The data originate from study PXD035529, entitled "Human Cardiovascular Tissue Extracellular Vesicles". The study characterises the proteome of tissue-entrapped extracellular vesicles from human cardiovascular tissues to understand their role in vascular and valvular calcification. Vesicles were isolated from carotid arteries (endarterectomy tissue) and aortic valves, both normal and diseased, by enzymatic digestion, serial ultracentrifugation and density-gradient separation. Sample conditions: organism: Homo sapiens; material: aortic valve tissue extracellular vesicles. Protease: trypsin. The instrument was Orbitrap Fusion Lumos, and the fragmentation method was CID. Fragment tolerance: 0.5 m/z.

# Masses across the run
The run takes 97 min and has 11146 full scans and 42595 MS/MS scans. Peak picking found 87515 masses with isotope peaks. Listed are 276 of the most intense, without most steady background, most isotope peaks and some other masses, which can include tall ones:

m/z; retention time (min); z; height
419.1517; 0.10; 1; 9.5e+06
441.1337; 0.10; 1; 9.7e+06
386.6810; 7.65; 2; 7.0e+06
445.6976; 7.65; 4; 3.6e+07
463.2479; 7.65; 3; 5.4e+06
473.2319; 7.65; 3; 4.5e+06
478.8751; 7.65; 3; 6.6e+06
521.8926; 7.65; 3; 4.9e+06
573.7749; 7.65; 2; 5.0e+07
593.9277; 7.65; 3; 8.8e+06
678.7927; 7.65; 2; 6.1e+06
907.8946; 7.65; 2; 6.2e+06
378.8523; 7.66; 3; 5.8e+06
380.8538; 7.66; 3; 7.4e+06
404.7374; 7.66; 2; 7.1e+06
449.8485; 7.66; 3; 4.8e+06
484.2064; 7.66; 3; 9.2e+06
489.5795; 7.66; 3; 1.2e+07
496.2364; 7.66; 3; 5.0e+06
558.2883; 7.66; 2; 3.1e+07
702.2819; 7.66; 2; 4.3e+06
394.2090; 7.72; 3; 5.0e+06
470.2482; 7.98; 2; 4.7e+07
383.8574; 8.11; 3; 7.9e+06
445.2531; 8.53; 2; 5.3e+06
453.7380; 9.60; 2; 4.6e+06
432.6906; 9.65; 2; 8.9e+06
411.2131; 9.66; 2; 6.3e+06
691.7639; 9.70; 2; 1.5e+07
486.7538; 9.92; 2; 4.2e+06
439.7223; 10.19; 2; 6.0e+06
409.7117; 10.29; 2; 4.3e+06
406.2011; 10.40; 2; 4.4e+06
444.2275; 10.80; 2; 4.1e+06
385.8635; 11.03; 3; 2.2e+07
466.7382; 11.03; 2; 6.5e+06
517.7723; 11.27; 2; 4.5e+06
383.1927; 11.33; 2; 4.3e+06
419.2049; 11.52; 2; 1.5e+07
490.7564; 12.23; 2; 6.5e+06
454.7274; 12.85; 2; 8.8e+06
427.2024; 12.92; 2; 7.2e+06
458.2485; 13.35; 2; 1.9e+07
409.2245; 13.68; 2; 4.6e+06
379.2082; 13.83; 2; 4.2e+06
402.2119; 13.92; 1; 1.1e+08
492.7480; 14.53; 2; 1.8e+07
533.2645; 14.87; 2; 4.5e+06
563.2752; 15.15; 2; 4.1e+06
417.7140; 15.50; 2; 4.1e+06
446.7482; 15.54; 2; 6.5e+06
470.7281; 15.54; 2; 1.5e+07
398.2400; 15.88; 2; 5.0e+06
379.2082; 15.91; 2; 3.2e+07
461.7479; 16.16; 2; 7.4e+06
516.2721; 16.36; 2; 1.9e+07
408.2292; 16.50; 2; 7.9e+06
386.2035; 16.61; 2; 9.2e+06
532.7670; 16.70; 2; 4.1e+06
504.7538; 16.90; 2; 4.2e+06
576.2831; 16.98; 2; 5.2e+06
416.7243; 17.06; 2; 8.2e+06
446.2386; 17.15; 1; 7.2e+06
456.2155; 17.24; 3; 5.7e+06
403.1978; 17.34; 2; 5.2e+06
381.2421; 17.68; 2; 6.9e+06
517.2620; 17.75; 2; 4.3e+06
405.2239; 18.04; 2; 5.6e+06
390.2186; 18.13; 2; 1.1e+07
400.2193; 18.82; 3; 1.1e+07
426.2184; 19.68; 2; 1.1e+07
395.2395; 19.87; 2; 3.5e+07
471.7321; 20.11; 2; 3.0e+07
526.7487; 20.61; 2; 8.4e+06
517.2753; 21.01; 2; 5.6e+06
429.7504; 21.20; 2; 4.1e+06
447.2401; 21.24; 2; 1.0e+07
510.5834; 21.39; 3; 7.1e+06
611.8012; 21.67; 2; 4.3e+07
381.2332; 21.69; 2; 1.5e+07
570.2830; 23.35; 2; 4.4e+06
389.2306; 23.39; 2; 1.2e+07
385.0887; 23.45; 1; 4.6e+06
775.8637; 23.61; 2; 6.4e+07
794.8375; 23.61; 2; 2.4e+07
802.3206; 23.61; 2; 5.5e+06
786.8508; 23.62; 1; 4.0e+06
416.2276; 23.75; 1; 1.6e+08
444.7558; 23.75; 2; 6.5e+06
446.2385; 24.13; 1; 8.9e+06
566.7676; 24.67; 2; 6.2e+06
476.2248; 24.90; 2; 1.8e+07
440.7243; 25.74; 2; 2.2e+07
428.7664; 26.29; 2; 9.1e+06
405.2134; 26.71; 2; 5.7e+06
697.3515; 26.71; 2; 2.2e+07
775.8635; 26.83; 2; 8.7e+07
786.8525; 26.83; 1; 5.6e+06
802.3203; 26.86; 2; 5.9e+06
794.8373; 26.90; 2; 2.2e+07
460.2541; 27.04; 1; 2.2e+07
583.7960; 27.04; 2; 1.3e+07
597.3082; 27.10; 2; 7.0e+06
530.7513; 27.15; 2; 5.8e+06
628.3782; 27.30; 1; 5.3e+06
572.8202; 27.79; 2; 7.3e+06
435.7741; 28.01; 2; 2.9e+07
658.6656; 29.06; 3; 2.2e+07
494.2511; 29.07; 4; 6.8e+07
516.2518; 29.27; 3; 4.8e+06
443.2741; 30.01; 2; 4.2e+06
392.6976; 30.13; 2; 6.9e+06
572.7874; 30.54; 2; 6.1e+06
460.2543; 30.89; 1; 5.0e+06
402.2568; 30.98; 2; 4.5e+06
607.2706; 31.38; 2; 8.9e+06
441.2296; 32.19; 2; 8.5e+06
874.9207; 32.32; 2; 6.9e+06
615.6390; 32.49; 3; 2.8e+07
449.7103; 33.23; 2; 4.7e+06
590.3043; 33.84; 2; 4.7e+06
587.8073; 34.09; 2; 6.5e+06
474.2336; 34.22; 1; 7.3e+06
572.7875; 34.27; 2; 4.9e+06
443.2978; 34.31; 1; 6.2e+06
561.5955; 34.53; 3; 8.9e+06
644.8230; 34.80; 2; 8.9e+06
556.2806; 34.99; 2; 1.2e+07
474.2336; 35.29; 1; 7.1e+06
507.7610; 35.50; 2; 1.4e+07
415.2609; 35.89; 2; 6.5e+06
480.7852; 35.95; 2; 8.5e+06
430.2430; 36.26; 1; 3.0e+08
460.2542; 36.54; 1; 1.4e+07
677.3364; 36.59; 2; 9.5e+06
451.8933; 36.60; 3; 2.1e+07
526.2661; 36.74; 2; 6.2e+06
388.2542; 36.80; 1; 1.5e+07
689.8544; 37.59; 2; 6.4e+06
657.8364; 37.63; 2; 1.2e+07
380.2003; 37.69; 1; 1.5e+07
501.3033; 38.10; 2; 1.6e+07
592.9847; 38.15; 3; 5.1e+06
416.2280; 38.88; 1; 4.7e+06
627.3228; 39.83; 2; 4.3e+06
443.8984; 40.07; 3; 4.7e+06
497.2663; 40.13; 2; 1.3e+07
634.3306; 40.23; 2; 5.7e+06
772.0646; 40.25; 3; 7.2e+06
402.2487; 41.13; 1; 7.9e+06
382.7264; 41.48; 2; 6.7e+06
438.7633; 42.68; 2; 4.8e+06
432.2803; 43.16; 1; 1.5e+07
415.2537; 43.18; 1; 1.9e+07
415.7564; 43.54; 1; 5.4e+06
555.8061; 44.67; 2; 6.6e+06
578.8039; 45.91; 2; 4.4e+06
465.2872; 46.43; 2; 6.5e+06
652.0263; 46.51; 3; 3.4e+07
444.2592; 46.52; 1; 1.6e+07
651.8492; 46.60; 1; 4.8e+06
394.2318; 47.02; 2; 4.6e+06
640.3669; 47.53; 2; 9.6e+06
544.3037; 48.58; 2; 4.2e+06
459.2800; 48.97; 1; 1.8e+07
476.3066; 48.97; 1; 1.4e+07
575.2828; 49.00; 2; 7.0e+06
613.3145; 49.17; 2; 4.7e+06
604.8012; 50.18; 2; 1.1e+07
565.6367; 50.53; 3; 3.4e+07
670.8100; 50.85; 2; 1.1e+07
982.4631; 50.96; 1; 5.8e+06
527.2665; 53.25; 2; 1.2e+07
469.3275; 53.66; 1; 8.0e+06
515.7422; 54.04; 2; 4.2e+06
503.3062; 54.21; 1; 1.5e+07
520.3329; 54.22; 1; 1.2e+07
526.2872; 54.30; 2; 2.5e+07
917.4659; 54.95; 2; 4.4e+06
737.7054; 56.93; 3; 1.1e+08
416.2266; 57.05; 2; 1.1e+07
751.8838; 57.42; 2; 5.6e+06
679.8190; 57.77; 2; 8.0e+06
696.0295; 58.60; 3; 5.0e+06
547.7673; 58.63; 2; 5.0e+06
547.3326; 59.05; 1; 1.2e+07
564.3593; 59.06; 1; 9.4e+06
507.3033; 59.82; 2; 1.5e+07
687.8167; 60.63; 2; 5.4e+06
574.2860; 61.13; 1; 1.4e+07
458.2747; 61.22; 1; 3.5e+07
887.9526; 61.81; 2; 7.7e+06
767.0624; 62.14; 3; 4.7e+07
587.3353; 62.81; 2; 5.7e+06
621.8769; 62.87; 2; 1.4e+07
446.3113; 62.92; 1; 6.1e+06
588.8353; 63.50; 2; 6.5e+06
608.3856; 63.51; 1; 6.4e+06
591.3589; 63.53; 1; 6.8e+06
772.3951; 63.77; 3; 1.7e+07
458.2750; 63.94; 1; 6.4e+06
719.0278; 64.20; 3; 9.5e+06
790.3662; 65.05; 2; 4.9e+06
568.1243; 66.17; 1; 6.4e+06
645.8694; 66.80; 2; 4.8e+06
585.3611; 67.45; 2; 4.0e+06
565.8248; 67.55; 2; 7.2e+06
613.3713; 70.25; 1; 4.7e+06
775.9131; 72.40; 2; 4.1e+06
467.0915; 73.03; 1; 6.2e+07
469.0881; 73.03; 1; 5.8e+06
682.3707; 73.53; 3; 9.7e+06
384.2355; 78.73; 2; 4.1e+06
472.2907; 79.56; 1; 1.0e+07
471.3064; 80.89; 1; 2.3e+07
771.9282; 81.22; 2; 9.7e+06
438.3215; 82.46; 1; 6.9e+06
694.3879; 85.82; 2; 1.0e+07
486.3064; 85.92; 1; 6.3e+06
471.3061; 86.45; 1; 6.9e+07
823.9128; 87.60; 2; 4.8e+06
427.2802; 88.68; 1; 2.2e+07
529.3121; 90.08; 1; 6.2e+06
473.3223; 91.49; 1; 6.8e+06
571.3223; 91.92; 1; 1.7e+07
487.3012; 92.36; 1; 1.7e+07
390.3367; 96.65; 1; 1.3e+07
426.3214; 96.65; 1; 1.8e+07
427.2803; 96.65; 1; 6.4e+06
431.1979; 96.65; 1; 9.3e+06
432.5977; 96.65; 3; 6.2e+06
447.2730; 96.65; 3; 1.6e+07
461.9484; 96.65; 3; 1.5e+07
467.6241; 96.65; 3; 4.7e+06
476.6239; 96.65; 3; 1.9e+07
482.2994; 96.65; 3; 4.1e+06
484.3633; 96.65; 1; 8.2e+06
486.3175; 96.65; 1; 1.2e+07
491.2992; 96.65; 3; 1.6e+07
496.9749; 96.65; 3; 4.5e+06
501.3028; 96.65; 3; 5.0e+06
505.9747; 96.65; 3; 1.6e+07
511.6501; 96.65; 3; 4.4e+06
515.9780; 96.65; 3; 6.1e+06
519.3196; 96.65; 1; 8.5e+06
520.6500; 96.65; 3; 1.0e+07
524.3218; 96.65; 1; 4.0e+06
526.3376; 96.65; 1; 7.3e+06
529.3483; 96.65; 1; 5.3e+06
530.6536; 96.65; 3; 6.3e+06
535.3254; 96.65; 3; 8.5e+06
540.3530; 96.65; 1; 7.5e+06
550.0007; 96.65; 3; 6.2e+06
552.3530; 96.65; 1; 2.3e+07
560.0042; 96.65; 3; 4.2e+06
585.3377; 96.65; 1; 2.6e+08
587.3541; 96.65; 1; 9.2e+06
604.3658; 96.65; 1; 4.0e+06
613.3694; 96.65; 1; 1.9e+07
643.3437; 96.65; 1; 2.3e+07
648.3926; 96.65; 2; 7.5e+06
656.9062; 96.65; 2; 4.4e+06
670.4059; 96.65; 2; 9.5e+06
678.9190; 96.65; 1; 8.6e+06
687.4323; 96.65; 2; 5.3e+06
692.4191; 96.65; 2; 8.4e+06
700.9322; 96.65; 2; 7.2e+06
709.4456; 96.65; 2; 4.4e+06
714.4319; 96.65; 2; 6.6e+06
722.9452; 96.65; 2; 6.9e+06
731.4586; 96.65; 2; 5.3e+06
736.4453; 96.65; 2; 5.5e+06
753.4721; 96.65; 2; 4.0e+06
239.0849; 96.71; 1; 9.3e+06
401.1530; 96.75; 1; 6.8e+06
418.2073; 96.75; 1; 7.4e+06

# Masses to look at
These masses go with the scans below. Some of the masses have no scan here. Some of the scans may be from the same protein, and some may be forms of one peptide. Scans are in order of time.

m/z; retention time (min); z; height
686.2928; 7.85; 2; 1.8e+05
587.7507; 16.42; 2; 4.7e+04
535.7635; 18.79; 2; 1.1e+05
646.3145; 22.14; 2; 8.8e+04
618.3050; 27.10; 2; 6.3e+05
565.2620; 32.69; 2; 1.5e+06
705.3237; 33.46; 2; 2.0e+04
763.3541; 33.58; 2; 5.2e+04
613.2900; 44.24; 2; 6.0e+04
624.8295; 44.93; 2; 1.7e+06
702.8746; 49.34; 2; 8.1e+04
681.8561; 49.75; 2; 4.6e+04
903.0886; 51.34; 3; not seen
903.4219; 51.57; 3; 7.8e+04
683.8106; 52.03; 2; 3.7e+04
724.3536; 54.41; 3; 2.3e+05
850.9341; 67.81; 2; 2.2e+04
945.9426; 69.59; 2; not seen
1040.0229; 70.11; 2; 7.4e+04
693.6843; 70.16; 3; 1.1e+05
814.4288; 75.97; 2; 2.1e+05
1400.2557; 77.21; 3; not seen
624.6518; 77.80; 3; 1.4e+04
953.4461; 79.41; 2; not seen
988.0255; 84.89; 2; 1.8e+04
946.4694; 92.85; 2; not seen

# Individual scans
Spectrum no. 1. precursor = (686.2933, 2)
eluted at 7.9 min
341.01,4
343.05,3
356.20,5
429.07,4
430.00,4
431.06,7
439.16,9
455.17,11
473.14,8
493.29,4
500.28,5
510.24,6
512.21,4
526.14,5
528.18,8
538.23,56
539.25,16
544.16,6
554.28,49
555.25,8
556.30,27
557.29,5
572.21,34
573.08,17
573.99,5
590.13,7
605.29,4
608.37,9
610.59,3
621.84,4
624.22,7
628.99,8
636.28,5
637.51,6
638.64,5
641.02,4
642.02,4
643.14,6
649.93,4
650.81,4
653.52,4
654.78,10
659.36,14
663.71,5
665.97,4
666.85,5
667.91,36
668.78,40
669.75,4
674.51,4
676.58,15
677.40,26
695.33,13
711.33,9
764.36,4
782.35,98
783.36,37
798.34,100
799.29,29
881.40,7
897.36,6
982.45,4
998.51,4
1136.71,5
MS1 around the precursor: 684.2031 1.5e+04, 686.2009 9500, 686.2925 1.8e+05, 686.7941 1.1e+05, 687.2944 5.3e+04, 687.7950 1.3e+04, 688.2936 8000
Best match: EPM[Dioxidation]TVSSDQM[Oxidation]AK (confidence 85%)
Assigned peaks:
473.14: b4-18
493.29: y4
572.21: b5-18
573.08: b5-18 iso1
608.37: y5
659.36: b6-18
695.33: y6
782.35: y7
783.36: y7 iso1
881.40: y8
982.45: y9

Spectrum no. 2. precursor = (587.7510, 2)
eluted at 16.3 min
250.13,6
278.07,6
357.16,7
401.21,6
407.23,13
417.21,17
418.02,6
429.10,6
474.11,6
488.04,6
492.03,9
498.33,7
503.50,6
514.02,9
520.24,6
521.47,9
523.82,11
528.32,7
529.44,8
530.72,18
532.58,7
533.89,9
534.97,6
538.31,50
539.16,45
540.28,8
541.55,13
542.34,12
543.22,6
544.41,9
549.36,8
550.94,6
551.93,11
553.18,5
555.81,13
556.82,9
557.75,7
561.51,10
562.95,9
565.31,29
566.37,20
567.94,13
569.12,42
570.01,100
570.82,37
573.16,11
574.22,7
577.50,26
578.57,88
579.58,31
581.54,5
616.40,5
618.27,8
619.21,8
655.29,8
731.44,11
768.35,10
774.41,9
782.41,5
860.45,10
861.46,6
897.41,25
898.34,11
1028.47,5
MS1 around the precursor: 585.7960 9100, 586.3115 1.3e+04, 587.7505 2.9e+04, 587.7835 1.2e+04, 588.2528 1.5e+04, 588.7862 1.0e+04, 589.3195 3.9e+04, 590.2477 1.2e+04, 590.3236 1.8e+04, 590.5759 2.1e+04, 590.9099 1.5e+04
Best match: NYELM[Dioxidation]ESEK (confidence 90%)
Assigned peaks:
250.13: a2
278.07: b2
407.23: b3
474.11: y4-18
492.03: y4
520.24: b4
530.72: y8^2+
578.57: precursor-18^2+
768.35: y6
897.41: y7
898.34: y7 iso1
1028.47: b8

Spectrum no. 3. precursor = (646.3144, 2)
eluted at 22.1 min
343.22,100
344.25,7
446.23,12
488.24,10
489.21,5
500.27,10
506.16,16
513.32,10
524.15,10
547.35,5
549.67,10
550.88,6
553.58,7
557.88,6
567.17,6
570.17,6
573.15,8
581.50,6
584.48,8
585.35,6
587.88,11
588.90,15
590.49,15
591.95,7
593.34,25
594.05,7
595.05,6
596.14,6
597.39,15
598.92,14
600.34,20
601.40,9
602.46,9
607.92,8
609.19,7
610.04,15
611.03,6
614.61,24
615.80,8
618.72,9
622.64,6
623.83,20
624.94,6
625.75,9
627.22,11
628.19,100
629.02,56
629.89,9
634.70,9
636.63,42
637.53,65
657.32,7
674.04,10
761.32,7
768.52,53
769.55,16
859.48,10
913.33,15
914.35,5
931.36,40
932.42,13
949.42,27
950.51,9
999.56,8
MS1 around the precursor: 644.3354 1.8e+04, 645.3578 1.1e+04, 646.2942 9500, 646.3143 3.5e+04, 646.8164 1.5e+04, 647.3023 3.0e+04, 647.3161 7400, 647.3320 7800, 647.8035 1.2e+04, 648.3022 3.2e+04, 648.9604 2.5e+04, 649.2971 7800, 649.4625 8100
Best match: EM[Dioxidation]SGSPASGIPVK (confidence 90%)
Assigned peaks:
343.22: y3
500.27: y11^2+
506.16: b5-18
513.32: y5
524.15: b5
600.34: y6
601.40: y6 iso1
637.53: precursor-18^2+
761.32: b8-18
768.52: y8
769.55: y8 iso1
931.36: b10-18
932.42: b10-18 iso1
949.42: b10
950.51: b10 iso1
999.56: y11

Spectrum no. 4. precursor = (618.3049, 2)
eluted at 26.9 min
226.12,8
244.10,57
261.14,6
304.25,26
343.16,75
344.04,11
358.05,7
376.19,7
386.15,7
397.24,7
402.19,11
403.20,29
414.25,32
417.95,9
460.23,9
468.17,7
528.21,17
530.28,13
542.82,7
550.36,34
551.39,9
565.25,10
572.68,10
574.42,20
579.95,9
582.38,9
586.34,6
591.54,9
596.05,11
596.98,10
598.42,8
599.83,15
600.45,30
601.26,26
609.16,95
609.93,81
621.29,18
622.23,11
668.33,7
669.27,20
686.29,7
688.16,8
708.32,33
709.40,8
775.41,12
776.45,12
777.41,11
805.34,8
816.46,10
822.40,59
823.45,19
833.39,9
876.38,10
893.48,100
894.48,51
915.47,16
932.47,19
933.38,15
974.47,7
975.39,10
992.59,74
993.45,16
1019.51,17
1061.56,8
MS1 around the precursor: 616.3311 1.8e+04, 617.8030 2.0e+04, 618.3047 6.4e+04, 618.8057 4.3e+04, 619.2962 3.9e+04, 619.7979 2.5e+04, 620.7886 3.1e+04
Best match: DQVANSAFVER (confidence 99%)
Assigned peaks:
226.12: b2-18
244.10: b2
304.25: y2
343.16: b3
397.24: b4-17
403.20: y3
414.25: b4
528.21: b5
550.36: y4
551.39: y4 iso1
609.16: precursor-18^2+
621.29: y5
668.33: b7-18
669.27: b7-17
686.29: b7
708.32: y6
709.40: y6 iso1
816.46: b8-17
822.40: y7
823.45: y7 iso1
833.39: b8
893.48: y8
894.48: y8 iso1
915.47: b9-17
932.47: b9
933.38: b9 iso1
974.47: y9-18
992.59: y9
993.45: y9 iso1
1061.56: b10

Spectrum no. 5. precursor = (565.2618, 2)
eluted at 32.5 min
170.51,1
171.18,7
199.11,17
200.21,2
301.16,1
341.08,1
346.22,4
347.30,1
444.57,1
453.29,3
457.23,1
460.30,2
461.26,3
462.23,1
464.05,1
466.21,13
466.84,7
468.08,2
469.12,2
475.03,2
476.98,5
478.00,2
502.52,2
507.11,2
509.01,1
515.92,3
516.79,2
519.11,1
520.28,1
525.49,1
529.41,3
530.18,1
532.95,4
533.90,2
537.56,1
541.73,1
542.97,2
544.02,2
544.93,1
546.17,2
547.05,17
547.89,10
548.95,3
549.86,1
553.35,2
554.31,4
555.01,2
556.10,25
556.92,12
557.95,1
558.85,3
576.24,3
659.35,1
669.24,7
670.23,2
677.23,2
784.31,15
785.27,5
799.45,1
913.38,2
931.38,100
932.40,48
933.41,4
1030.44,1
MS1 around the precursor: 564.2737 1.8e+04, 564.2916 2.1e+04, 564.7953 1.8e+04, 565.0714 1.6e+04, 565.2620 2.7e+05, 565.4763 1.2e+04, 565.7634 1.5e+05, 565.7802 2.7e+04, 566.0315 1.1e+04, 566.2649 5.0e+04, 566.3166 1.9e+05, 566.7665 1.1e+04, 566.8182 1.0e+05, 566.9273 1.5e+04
Best match: VVFDDTYDR (confidence 99%)
Assigned peaks:
171.18: a2
199.11: b2
346.22: b3
453.29: y3
461.26: b4
462.23: b4 iso1
466.21: y7^2+
515.92: y8^2+
554.31: y4
556.10: precursor-18^2+
576.24: b5
669.24: y5
670.23: y5 iso1
677.23: b6
784.31: y6
785.27: y6 iso1
913.38: y7-18
931.38: y7
932.40: y7 iso1

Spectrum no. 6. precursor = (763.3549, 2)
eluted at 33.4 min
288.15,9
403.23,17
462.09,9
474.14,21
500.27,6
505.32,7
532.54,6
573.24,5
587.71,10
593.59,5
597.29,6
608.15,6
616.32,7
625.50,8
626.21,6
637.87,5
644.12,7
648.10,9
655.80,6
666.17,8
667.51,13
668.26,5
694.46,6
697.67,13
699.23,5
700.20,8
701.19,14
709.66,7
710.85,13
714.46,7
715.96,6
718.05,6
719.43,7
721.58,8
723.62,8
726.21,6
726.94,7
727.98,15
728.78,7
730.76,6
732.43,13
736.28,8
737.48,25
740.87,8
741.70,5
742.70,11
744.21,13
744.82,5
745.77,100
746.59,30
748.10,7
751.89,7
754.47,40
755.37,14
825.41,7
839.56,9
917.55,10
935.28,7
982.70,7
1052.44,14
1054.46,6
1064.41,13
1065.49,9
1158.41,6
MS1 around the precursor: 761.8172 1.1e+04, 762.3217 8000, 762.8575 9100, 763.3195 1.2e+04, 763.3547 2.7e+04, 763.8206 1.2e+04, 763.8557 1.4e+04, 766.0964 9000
Best match: M[Dioxidation]LGQM[Oxidation]TDQVADLR (confidence 80%)
Assigned peaks:
288.15: y2
403.23: y3
462.09: b4
474.14: y4
573.24: y5
625.50: y11^2+
701.19: y6
754.47: precursor-18^2+
825.41: b7
917.55: y8
935.28: b8-18
1052.44: b9
1064.41: y9
1065.49: y9 iso1

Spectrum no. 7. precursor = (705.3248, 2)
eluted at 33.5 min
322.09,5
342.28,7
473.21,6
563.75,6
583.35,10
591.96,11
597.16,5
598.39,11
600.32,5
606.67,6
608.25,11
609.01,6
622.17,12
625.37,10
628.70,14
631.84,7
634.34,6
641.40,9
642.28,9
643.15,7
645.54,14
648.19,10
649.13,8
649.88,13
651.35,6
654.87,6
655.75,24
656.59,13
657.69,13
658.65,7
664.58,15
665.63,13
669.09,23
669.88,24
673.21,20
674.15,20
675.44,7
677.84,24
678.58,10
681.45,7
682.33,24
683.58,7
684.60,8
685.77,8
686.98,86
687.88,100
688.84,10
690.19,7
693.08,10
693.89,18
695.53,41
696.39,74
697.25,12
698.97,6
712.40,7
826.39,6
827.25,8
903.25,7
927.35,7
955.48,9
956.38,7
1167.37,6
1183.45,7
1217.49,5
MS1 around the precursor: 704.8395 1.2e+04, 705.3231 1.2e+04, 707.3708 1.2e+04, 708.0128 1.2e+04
Best match: LLDLENENM[Dioxidation]MR (confidence 55%); else LLDLENENMM[Dioxidation]R (confidence 35%)
Too few site-determining ions to place the modification firmly.
Assigned peaks, assuming the first:
342.28: b3
583.35: y4
681.45: b6-17
696.39: precursor-18^2+
712.40: y5
826.39: y6
827.25: b7
955.48: y7
956.38: y7 iso1
1183.45: y9
1217.49: b10-18

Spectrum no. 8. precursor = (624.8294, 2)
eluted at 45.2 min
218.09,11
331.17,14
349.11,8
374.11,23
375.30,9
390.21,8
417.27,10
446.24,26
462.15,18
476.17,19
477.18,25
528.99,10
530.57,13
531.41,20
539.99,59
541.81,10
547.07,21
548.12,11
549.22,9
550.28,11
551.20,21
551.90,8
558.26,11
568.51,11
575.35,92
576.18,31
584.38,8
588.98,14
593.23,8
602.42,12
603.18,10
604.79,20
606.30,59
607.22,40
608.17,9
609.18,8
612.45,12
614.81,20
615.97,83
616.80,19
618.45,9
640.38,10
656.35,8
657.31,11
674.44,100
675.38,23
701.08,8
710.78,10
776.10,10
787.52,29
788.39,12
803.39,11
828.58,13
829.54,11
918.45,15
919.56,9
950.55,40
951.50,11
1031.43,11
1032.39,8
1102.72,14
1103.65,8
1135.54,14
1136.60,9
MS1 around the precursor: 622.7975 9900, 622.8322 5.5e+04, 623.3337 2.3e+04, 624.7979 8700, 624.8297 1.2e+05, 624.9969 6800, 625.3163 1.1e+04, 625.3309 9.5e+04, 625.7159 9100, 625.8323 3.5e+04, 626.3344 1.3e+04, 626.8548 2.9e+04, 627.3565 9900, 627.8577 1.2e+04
Best match: LGQM[Dioxidation]LVEDIAK (confidence 90%)
Assigned peaks:
218.09: y2
331.17: y3
446.24: y4
462.15: b4
539.99: y9^2+
558.26: b5-17
568.51: y10^2+
575.35: y5
576.18: y5 iso1
615.97: precursor-18^2+
657.31: b6-17 or y6-17
674.44: y6
675.38: y6 iso1
787.52: y7
788.39: y7 iso1
803.39: b7
918.45: b8
919.56: b8 iso1
950.55: y8
951.50: y8 iso1
1031.43: b9
1032.39: b9 iso1
1102.72: b10
1103.65: b10 iso1
1135.54: y10
1136.60: y10 iso1

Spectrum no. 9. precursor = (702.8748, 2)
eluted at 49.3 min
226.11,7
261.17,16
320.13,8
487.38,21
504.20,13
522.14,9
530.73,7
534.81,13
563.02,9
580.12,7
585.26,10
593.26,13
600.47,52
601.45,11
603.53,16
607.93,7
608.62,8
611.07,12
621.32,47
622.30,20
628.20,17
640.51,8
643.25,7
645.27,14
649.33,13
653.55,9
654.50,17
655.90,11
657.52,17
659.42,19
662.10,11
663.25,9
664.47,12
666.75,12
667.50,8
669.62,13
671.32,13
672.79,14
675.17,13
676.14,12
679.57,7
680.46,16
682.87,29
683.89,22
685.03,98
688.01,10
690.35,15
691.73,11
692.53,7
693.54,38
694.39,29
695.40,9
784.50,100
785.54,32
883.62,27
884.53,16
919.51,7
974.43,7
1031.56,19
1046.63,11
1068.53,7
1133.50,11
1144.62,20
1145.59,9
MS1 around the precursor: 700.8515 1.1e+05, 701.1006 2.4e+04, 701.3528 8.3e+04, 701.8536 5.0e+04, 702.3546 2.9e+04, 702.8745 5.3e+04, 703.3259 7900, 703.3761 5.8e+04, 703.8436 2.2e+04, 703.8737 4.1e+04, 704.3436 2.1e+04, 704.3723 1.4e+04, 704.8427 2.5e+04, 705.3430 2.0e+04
Best match: SPSSM[Dioxidation]VPSILINK (confidence 90%)
Assigned peaks:
261.17: y2
487.38: y4
504.20: b5-18
522.14: b5
593.26: a6
600.47: y5
601.45: y5 iso1
611.07: y11^2+
621.32: b6
622.30: b6 iso1
659.42: y12^2+
690.35: a7
693.54: precursor-18^2+
784.50: y7
785.54: y7 iso1
883.62: y8
884.53: y8 iso1
1031.56: b10
1046.63: y9
1144.62: b11
1145.59: b11 iso1

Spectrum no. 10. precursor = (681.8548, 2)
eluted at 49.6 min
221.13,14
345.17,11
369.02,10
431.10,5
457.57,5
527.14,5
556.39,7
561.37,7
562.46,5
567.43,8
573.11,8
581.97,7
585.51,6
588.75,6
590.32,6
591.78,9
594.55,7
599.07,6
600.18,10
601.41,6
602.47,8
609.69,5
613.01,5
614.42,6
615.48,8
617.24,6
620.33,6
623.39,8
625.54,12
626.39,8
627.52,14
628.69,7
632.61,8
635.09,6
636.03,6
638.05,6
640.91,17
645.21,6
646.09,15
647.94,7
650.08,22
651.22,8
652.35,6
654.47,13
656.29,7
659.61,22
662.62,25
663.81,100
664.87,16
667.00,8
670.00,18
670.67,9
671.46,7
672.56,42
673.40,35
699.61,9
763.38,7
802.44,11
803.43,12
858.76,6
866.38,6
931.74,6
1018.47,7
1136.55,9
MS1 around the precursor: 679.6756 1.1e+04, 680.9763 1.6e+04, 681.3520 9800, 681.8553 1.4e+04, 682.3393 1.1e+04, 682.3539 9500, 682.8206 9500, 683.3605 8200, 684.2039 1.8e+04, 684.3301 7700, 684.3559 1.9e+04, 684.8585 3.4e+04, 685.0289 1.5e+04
Best match: unidentified

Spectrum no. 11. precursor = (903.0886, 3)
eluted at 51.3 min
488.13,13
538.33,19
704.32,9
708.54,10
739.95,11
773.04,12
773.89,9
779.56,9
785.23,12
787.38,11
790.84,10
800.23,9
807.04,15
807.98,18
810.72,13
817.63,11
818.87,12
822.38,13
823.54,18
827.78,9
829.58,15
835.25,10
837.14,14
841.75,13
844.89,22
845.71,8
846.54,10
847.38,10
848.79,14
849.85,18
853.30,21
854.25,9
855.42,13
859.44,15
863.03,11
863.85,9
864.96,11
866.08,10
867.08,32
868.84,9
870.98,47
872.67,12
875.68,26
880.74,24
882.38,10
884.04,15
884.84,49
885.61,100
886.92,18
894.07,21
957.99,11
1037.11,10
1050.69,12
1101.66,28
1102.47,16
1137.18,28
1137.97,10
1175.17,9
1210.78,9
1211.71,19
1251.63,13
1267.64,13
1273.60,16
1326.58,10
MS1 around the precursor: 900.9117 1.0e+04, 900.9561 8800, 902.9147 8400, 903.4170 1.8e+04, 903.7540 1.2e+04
Best match: GTEFAESADAALQGDPALQDAGDSSRK (confidence 90%)
Assigned peaks:
488.13: b5-18
704.32: b7-18
773.04: y15^2+
829.58: y16^2+
835.25: y8
864.96: y17^2+
957.99: y19^2+
1037.11: y21^2+
1101.66: y22^2+
1137.18: y23^2+
1210.78: y24^2+

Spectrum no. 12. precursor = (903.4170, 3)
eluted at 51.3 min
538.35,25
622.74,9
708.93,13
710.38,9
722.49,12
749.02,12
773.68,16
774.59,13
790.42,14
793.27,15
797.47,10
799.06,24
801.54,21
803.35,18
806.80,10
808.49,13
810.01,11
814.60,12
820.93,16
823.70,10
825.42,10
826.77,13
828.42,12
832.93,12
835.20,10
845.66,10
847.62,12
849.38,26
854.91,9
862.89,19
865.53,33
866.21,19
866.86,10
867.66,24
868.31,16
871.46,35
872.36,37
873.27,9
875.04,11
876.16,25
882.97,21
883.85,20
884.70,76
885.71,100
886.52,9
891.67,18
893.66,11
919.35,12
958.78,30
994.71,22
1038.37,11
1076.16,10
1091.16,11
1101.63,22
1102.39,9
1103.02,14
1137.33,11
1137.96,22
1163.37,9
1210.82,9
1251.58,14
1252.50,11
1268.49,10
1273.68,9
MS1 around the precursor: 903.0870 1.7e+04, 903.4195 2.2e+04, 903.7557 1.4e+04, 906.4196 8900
Best match: GTEFAESADAALQ[Deamidated]GDPALQDAGDSSRK (confidence 65%)
Assigned peaks:
708.93: y14^2+
773.68: y15^2+
793.27: b8
835.20: y8
865.53: y17^2+
884.70: y26^3+
958.78: y19^2+

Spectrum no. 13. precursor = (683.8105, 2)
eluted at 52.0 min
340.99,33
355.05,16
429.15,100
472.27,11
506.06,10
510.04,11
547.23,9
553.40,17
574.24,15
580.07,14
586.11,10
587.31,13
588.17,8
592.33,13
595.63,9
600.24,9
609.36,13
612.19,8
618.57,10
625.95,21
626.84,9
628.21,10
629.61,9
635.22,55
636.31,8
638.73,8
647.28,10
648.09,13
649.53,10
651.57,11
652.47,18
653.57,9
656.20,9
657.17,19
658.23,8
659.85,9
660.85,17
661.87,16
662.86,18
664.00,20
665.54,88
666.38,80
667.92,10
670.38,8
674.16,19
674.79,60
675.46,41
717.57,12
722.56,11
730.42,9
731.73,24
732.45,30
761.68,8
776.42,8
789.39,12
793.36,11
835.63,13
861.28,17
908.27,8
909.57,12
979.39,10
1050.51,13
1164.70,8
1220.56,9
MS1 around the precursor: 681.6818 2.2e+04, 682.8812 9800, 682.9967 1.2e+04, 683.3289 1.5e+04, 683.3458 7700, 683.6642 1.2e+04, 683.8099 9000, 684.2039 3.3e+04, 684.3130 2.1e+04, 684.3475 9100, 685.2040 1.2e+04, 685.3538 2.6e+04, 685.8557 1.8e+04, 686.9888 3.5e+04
Best match: GTEFAESADAALQG (confidence 99%)
Assigned peaks:
506.06: b5
574.24: y6
628.21: y7-17
635.22: b6
636.31: b6 iso1
674.79: precursor-18^2+
732.45: y8
793.36: b8
861.28: y9
908.27: b9
979.39: b10
1050.51: b11

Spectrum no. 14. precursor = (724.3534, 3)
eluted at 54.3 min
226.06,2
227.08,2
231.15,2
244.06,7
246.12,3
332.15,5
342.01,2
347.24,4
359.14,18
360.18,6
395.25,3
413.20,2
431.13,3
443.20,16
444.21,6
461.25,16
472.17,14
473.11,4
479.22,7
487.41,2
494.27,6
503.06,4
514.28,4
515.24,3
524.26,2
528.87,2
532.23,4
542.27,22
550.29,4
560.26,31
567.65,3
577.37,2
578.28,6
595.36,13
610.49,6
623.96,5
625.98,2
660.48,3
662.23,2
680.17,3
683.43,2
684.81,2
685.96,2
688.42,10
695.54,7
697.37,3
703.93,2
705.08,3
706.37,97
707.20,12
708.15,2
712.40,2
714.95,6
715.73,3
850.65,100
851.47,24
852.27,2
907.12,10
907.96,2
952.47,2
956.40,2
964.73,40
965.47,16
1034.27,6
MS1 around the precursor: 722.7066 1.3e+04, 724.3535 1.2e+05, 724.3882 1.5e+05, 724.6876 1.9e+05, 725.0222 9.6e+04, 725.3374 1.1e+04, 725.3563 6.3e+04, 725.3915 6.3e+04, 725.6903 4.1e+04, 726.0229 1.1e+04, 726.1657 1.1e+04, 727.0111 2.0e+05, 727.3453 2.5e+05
Best match: NEDIPNVAVYPHNGM[Dioxidation]IDLK (confidence 85%)
Assigned peaks:
226.06: b2-18
227.08: b2-17
244.06: b2
359.14: b3
360.18: b3 iso1
472.17: b4
473.11: b4 iso1
610.49: y10^2+
683.43: b6
695.54: y12^2+
850.65: y15^2+
907.12: y16^2+
952.47: b9
964.73: y17^2+

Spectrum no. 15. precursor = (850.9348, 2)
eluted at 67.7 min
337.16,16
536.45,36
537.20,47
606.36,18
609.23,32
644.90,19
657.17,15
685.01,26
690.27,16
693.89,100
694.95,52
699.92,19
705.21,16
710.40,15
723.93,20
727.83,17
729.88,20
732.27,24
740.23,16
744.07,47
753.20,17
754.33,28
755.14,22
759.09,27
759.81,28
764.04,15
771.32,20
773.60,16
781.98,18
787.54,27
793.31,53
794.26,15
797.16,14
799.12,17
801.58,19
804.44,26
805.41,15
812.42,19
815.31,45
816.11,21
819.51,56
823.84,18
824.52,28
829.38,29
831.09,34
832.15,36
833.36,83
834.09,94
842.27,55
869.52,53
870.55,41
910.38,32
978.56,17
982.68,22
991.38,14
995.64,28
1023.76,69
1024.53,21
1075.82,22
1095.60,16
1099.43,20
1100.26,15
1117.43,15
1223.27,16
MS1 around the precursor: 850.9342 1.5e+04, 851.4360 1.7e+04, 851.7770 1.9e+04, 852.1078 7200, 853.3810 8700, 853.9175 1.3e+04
Best match: LM[Dioxidation]NTNLIFIM[Oxidation]VESK (confidence 30%)
Assigned peaks:
606.36: b5
609.23: y5
705.21: y6-17
832.15: b7
842.27: precursor-18^2+
869.52: y7
982.68: y8
1095.60: y9

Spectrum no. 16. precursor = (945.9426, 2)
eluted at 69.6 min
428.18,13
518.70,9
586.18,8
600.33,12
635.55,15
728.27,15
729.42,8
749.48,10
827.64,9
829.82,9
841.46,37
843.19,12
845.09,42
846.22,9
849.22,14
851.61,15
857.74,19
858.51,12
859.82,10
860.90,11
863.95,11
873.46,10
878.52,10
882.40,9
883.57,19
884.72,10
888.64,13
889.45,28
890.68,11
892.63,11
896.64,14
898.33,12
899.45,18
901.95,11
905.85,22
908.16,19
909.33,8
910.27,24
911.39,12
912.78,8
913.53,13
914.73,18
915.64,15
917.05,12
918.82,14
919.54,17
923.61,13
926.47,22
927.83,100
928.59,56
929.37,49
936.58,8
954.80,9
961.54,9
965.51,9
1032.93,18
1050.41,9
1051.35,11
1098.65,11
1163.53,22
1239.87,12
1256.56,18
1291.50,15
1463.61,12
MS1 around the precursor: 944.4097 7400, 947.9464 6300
Compared with scan 13, the neutral mass is about 524.26 Da heavier. Recurring here: that scan's b9 and b11. Moved by the same mass: that scan's y6 to 1098.65 (y11 here), y8 to 1256.56 (y13 here).
Best match: GTEFAESADAALQGDPALQ (confidence 85%)
Assigned peaks:
428.18: y4
600.33: y6
728.27: y7
729.42: y7 iso1
841.46: y8
908.16: b9
909.33: b9 iso1
1050.41: b11
1098.65: y11
1163.53: b12
1256.56: y13
1291.50: b13
1463.61: b15

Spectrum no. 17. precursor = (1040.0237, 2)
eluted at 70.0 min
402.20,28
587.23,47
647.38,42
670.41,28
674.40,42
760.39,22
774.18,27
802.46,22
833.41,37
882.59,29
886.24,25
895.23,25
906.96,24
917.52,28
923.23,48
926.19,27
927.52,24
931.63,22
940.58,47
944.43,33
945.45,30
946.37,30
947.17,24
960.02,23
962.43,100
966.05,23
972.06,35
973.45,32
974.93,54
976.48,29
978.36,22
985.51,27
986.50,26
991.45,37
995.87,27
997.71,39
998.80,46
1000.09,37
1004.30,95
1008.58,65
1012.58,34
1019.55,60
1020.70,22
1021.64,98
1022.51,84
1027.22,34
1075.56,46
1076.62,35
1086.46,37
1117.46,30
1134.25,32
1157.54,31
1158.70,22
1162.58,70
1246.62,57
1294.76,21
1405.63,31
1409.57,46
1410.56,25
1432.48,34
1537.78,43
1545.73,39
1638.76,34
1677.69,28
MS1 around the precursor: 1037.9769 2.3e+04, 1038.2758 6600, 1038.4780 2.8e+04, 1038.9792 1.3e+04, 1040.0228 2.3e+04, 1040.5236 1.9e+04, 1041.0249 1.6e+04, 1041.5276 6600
Best match: DLLVTGAYEISDQSGGAGGLR (confidence 99%)
Assigned peaks:
402.20: y4
587.23: y7
670.41: b7
674.40: y8
760.39: y16-18^2+
802.46: y9
833.41: b8
917.52: y10
926.19: y19^2+
944.43: b9-18
962.43: b9
1004.30: y11
1075.56: b10
1076.62: b10 iso1
1117.46: y12
1162.58: b11
1246.62: y13
1405.63: b13
1409.57: y14
1410.56: y14 iso1
1537.78: y16
1638.76: y17
1677.69: b17

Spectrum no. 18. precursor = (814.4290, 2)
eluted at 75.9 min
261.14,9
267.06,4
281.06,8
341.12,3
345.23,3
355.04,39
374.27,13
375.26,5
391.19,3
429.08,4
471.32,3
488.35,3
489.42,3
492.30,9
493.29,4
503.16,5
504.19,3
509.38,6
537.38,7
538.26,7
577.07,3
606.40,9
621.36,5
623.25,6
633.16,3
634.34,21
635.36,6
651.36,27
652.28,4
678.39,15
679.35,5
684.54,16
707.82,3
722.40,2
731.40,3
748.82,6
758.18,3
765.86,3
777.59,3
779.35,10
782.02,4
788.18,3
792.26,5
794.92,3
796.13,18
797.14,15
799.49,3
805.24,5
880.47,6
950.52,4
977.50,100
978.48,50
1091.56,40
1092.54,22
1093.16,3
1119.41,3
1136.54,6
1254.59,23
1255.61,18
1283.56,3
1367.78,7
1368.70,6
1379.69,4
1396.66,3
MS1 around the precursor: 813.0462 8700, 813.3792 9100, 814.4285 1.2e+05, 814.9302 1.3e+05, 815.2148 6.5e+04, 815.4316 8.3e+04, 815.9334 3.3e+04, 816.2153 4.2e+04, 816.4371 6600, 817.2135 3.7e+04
Best match: LFIYNPTTGEFLGR (confidence 99%)
Assigned peaks:
261.14: b2
345.23: y3
374.27: b3
489.42: y9^2+
492.30: y4
509.38: a4
537.38: b4
621.36: y5
634.34: b5-17
635.36: b5-17 iso1
651.36: b5
652.28: b5 iso1
678.39: y6
679.35: y6 iso1
684.54: y12^2+
731.40: b6-17
779.35: y7
880.47: y8
950.52: b8
977.50: y9
978.48: y9 iso1
1091.56: y10
1092.54: y10 iso1
1136.54: b10
1254.59: y11
1255.61: y11 iso1
1283.56: b11
1367.78: y12
1379.69: b12-17
1396.66: b12

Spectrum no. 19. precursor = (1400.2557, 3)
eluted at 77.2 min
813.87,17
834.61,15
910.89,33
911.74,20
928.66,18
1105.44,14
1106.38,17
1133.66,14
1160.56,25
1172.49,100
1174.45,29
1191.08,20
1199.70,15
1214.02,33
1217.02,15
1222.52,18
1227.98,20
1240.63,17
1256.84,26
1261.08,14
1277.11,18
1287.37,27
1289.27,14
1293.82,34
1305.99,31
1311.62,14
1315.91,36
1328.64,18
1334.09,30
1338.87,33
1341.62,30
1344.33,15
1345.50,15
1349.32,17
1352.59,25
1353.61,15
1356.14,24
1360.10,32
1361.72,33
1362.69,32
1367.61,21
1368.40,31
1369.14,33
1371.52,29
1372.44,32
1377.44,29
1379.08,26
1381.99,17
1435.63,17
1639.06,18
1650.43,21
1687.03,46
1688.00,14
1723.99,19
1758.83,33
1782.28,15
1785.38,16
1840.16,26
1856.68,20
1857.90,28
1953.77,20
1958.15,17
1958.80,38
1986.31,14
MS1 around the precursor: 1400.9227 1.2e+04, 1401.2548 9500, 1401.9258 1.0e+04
Best match: not identified

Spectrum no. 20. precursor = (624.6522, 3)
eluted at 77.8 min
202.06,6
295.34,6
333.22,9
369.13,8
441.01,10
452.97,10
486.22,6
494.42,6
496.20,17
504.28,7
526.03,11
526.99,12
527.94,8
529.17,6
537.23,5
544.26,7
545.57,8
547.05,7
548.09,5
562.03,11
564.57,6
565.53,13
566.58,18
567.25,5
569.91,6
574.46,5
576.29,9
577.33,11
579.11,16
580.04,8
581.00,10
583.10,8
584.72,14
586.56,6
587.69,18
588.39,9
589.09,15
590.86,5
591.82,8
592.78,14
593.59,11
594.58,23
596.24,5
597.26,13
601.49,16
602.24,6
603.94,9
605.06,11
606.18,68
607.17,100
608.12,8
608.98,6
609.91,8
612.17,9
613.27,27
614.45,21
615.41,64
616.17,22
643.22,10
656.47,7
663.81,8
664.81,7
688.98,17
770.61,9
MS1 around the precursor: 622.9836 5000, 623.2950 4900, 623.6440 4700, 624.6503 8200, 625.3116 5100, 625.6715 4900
Best match: TLETVATEGVEVFYTGR (confidence 75%)
Assigned peaks:
333.22: y3
496.20: y4
544.26: b5
579.11: y10^2+
597.26: b6-18
606.18: b12-18^2+
615.41: b6 or b12^2+
643.22: y5
688.98: b13^2+
770.61: b14^2+

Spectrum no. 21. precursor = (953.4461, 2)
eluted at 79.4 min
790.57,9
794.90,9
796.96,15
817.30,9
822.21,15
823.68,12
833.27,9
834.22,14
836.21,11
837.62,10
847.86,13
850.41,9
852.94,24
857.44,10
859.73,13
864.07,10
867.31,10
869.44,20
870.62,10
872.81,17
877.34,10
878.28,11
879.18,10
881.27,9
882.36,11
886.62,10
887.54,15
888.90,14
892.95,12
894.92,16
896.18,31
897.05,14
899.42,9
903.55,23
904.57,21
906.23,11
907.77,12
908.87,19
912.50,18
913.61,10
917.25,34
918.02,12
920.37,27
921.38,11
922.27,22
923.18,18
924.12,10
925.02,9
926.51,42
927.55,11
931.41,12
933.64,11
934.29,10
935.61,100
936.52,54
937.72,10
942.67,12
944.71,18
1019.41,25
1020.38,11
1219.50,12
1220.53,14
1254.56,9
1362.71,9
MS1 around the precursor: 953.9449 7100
Best match: LEDLSESIVNDFAYM[Dioxidation]K (confidence 35%)
Assigned peaks:
869.44: b8-18
870.62: b8-18 iso1
887.54: b8
920.37: y7
921.38: y7 iso1
944.71: precursor-18^2+
1019.41: y8
1020.38: y8 iso1
1219.50: y10
1362.71: b12

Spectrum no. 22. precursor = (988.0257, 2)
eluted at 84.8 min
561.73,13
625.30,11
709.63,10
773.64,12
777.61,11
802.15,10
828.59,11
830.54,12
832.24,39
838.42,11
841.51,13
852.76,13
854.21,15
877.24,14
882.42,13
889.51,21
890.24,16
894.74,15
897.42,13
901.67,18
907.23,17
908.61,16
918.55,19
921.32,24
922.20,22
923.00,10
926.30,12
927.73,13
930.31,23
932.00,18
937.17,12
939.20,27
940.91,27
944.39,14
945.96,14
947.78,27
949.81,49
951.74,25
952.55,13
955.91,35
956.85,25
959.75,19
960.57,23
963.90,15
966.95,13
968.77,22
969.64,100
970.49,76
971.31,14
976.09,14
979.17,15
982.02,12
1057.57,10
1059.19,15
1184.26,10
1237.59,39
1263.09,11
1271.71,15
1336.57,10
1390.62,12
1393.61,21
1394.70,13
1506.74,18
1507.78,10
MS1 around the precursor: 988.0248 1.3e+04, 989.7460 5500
Best match: NQLILGVM[Dioxidation]GVDVSLEDIK (confidence 40%)
Assigned peaks:
901.67: b8
918.55: y8
979.17: precursor-18^2+
1057.57: b10
1237.59: y11
1271.71: b12
1336.57: y12
1393.61: y13
1394.70: y13 iso1
1506.74: y14
1507.78: y14 iso1

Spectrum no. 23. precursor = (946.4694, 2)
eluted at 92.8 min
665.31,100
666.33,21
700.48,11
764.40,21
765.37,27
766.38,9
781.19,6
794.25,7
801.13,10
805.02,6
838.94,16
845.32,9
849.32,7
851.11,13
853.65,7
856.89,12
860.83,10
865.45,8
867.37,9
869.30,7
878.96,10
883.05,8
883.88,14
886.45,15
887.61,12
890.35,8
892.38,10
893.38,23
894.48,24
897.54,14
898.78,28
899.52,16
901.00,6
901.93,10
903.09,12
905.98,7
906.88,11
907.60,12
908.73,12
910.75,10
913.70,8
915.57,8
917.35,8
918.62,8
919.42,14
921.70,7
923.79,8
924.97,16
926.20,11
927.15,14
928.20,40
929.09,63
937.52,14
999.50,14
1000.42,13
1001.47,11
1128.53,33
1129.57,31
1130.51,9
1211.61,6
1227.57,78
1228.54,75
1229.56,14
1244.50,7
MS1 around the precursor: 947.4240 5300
Best match: FQPEVVDALEVPLGDYT (confidence 60%)
Assigned peaks:
665.31: y6
666.33: y6 iso1
700.48: b6
764.40: y7
869.30: b8-17
886.45: b8
893.38: y8
937.52: precursor-18^2+
999.50: b9
1128.53: b10
1227.57: b11
1228.54: b11 iso1

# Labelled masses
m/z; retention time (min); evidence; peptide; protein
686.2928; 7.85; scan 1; EPM[Dioxidation]TVSSDQM[Oxidation]AK; CA3
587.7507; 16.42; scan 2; NYELM[Dioxidation]ESEK; ERLIN2
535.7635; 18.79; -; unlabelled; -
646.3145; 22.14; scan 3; EM[Dioxidation]SGSPASGIPVK; C4A (or a close relative)
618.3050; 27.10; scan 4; DQVANSAFVER; HSP90AA1
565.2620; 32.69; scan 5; VVFDDTYDR; CA3
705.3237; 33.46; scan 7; LLDLENENM[Dioxidation]MR (site uncertain); FMNL3
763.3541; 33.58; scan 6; M[Dioxidation]LGQM[Oxidation]TDQVADLR (uncertain); VCL, if the peptide is right
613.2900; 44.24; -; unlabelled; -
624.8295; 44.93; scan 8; LGQM[Dioxidation]LVEDIAK; GGT5
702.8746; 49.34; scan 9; SPSSM[Dioxidation]VPSILINK; GGT5
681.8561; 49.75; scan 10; unlabelled; -
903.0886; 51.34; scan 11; GTEFAESADAALQGDPALQDAGDSSRK; GYPC
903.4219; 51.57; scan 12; GTEFAESADAALQ[Deamidated]GDPALQDAGDSSRK (uncertain); GYPC, if the peptide is right
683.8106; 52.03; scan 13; GTEFAESADAALQG; GYPC
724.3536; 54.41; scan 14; NEDIPNVAVYPHNGM[Dioxidation]IDLK; ATP1B3
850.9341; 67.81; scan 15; LM[Dioxidation]NTNLIFIM[Oxidation]VESK (only a guess); CACNA2D1, if the peptide is right
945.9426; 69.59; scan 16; GTEFAESADAALQGDPALQ; GYPC
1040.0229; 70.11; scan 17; DLLVTGAYEISDQSGGAGGLR; TMED10
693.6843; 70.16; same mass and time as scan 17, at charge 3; DLLVTGAYEISDQSGGAGGLR; TMED10
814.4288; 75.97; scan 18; LFIYNPTTGEFLGR; ATP1B3
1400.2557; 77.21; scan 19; unlabelled; -
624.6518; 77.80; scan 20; TLETVATEGVEVFYTGR (uncertain); GGT5, if the peptide is right
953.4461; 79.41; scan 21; LEDLSESIVNDFAYM[Dioxidation]K (only a guess); TMED10, if the peptide is right
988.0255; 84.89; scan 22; NQLILGVM[Dioxidation]GVDVSLEDIK (only a guess); CACNA2D1, if the peptide is right
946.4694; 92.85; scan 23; FQPEVVDALEVPLGDYT (uncertain); GGT5, if the peptide is right

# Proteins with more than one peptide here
- Scans 1 and 5: 2 peptides of Carbonic anhydrase 3 (CA3, P07451). These scans cover residues 68-76 and 213-224 of its 260 residues.
- Scans 8 and 9: 2 peptides of Glutathione hydrolase 5 proenzyme (GGT5, P36269). These scans cover residues 240-250 and 467-479 of its 586 residues. Scans 20 and 23 may belong here too.
- Scans 11, 13 and 16: 3 peptides of Glycophorin-C (GYPC, P04921). These scans cover residues 98-124 of its 128 residues. Scan 12 may belong here too.
- Scans 14 and 18: 2 peptides of Sodium/potassium-transporting ATPase subunit beta-3 (ATP1B3, P54709). These scans cover residues 18-31 and 195-213 of its 279 residues.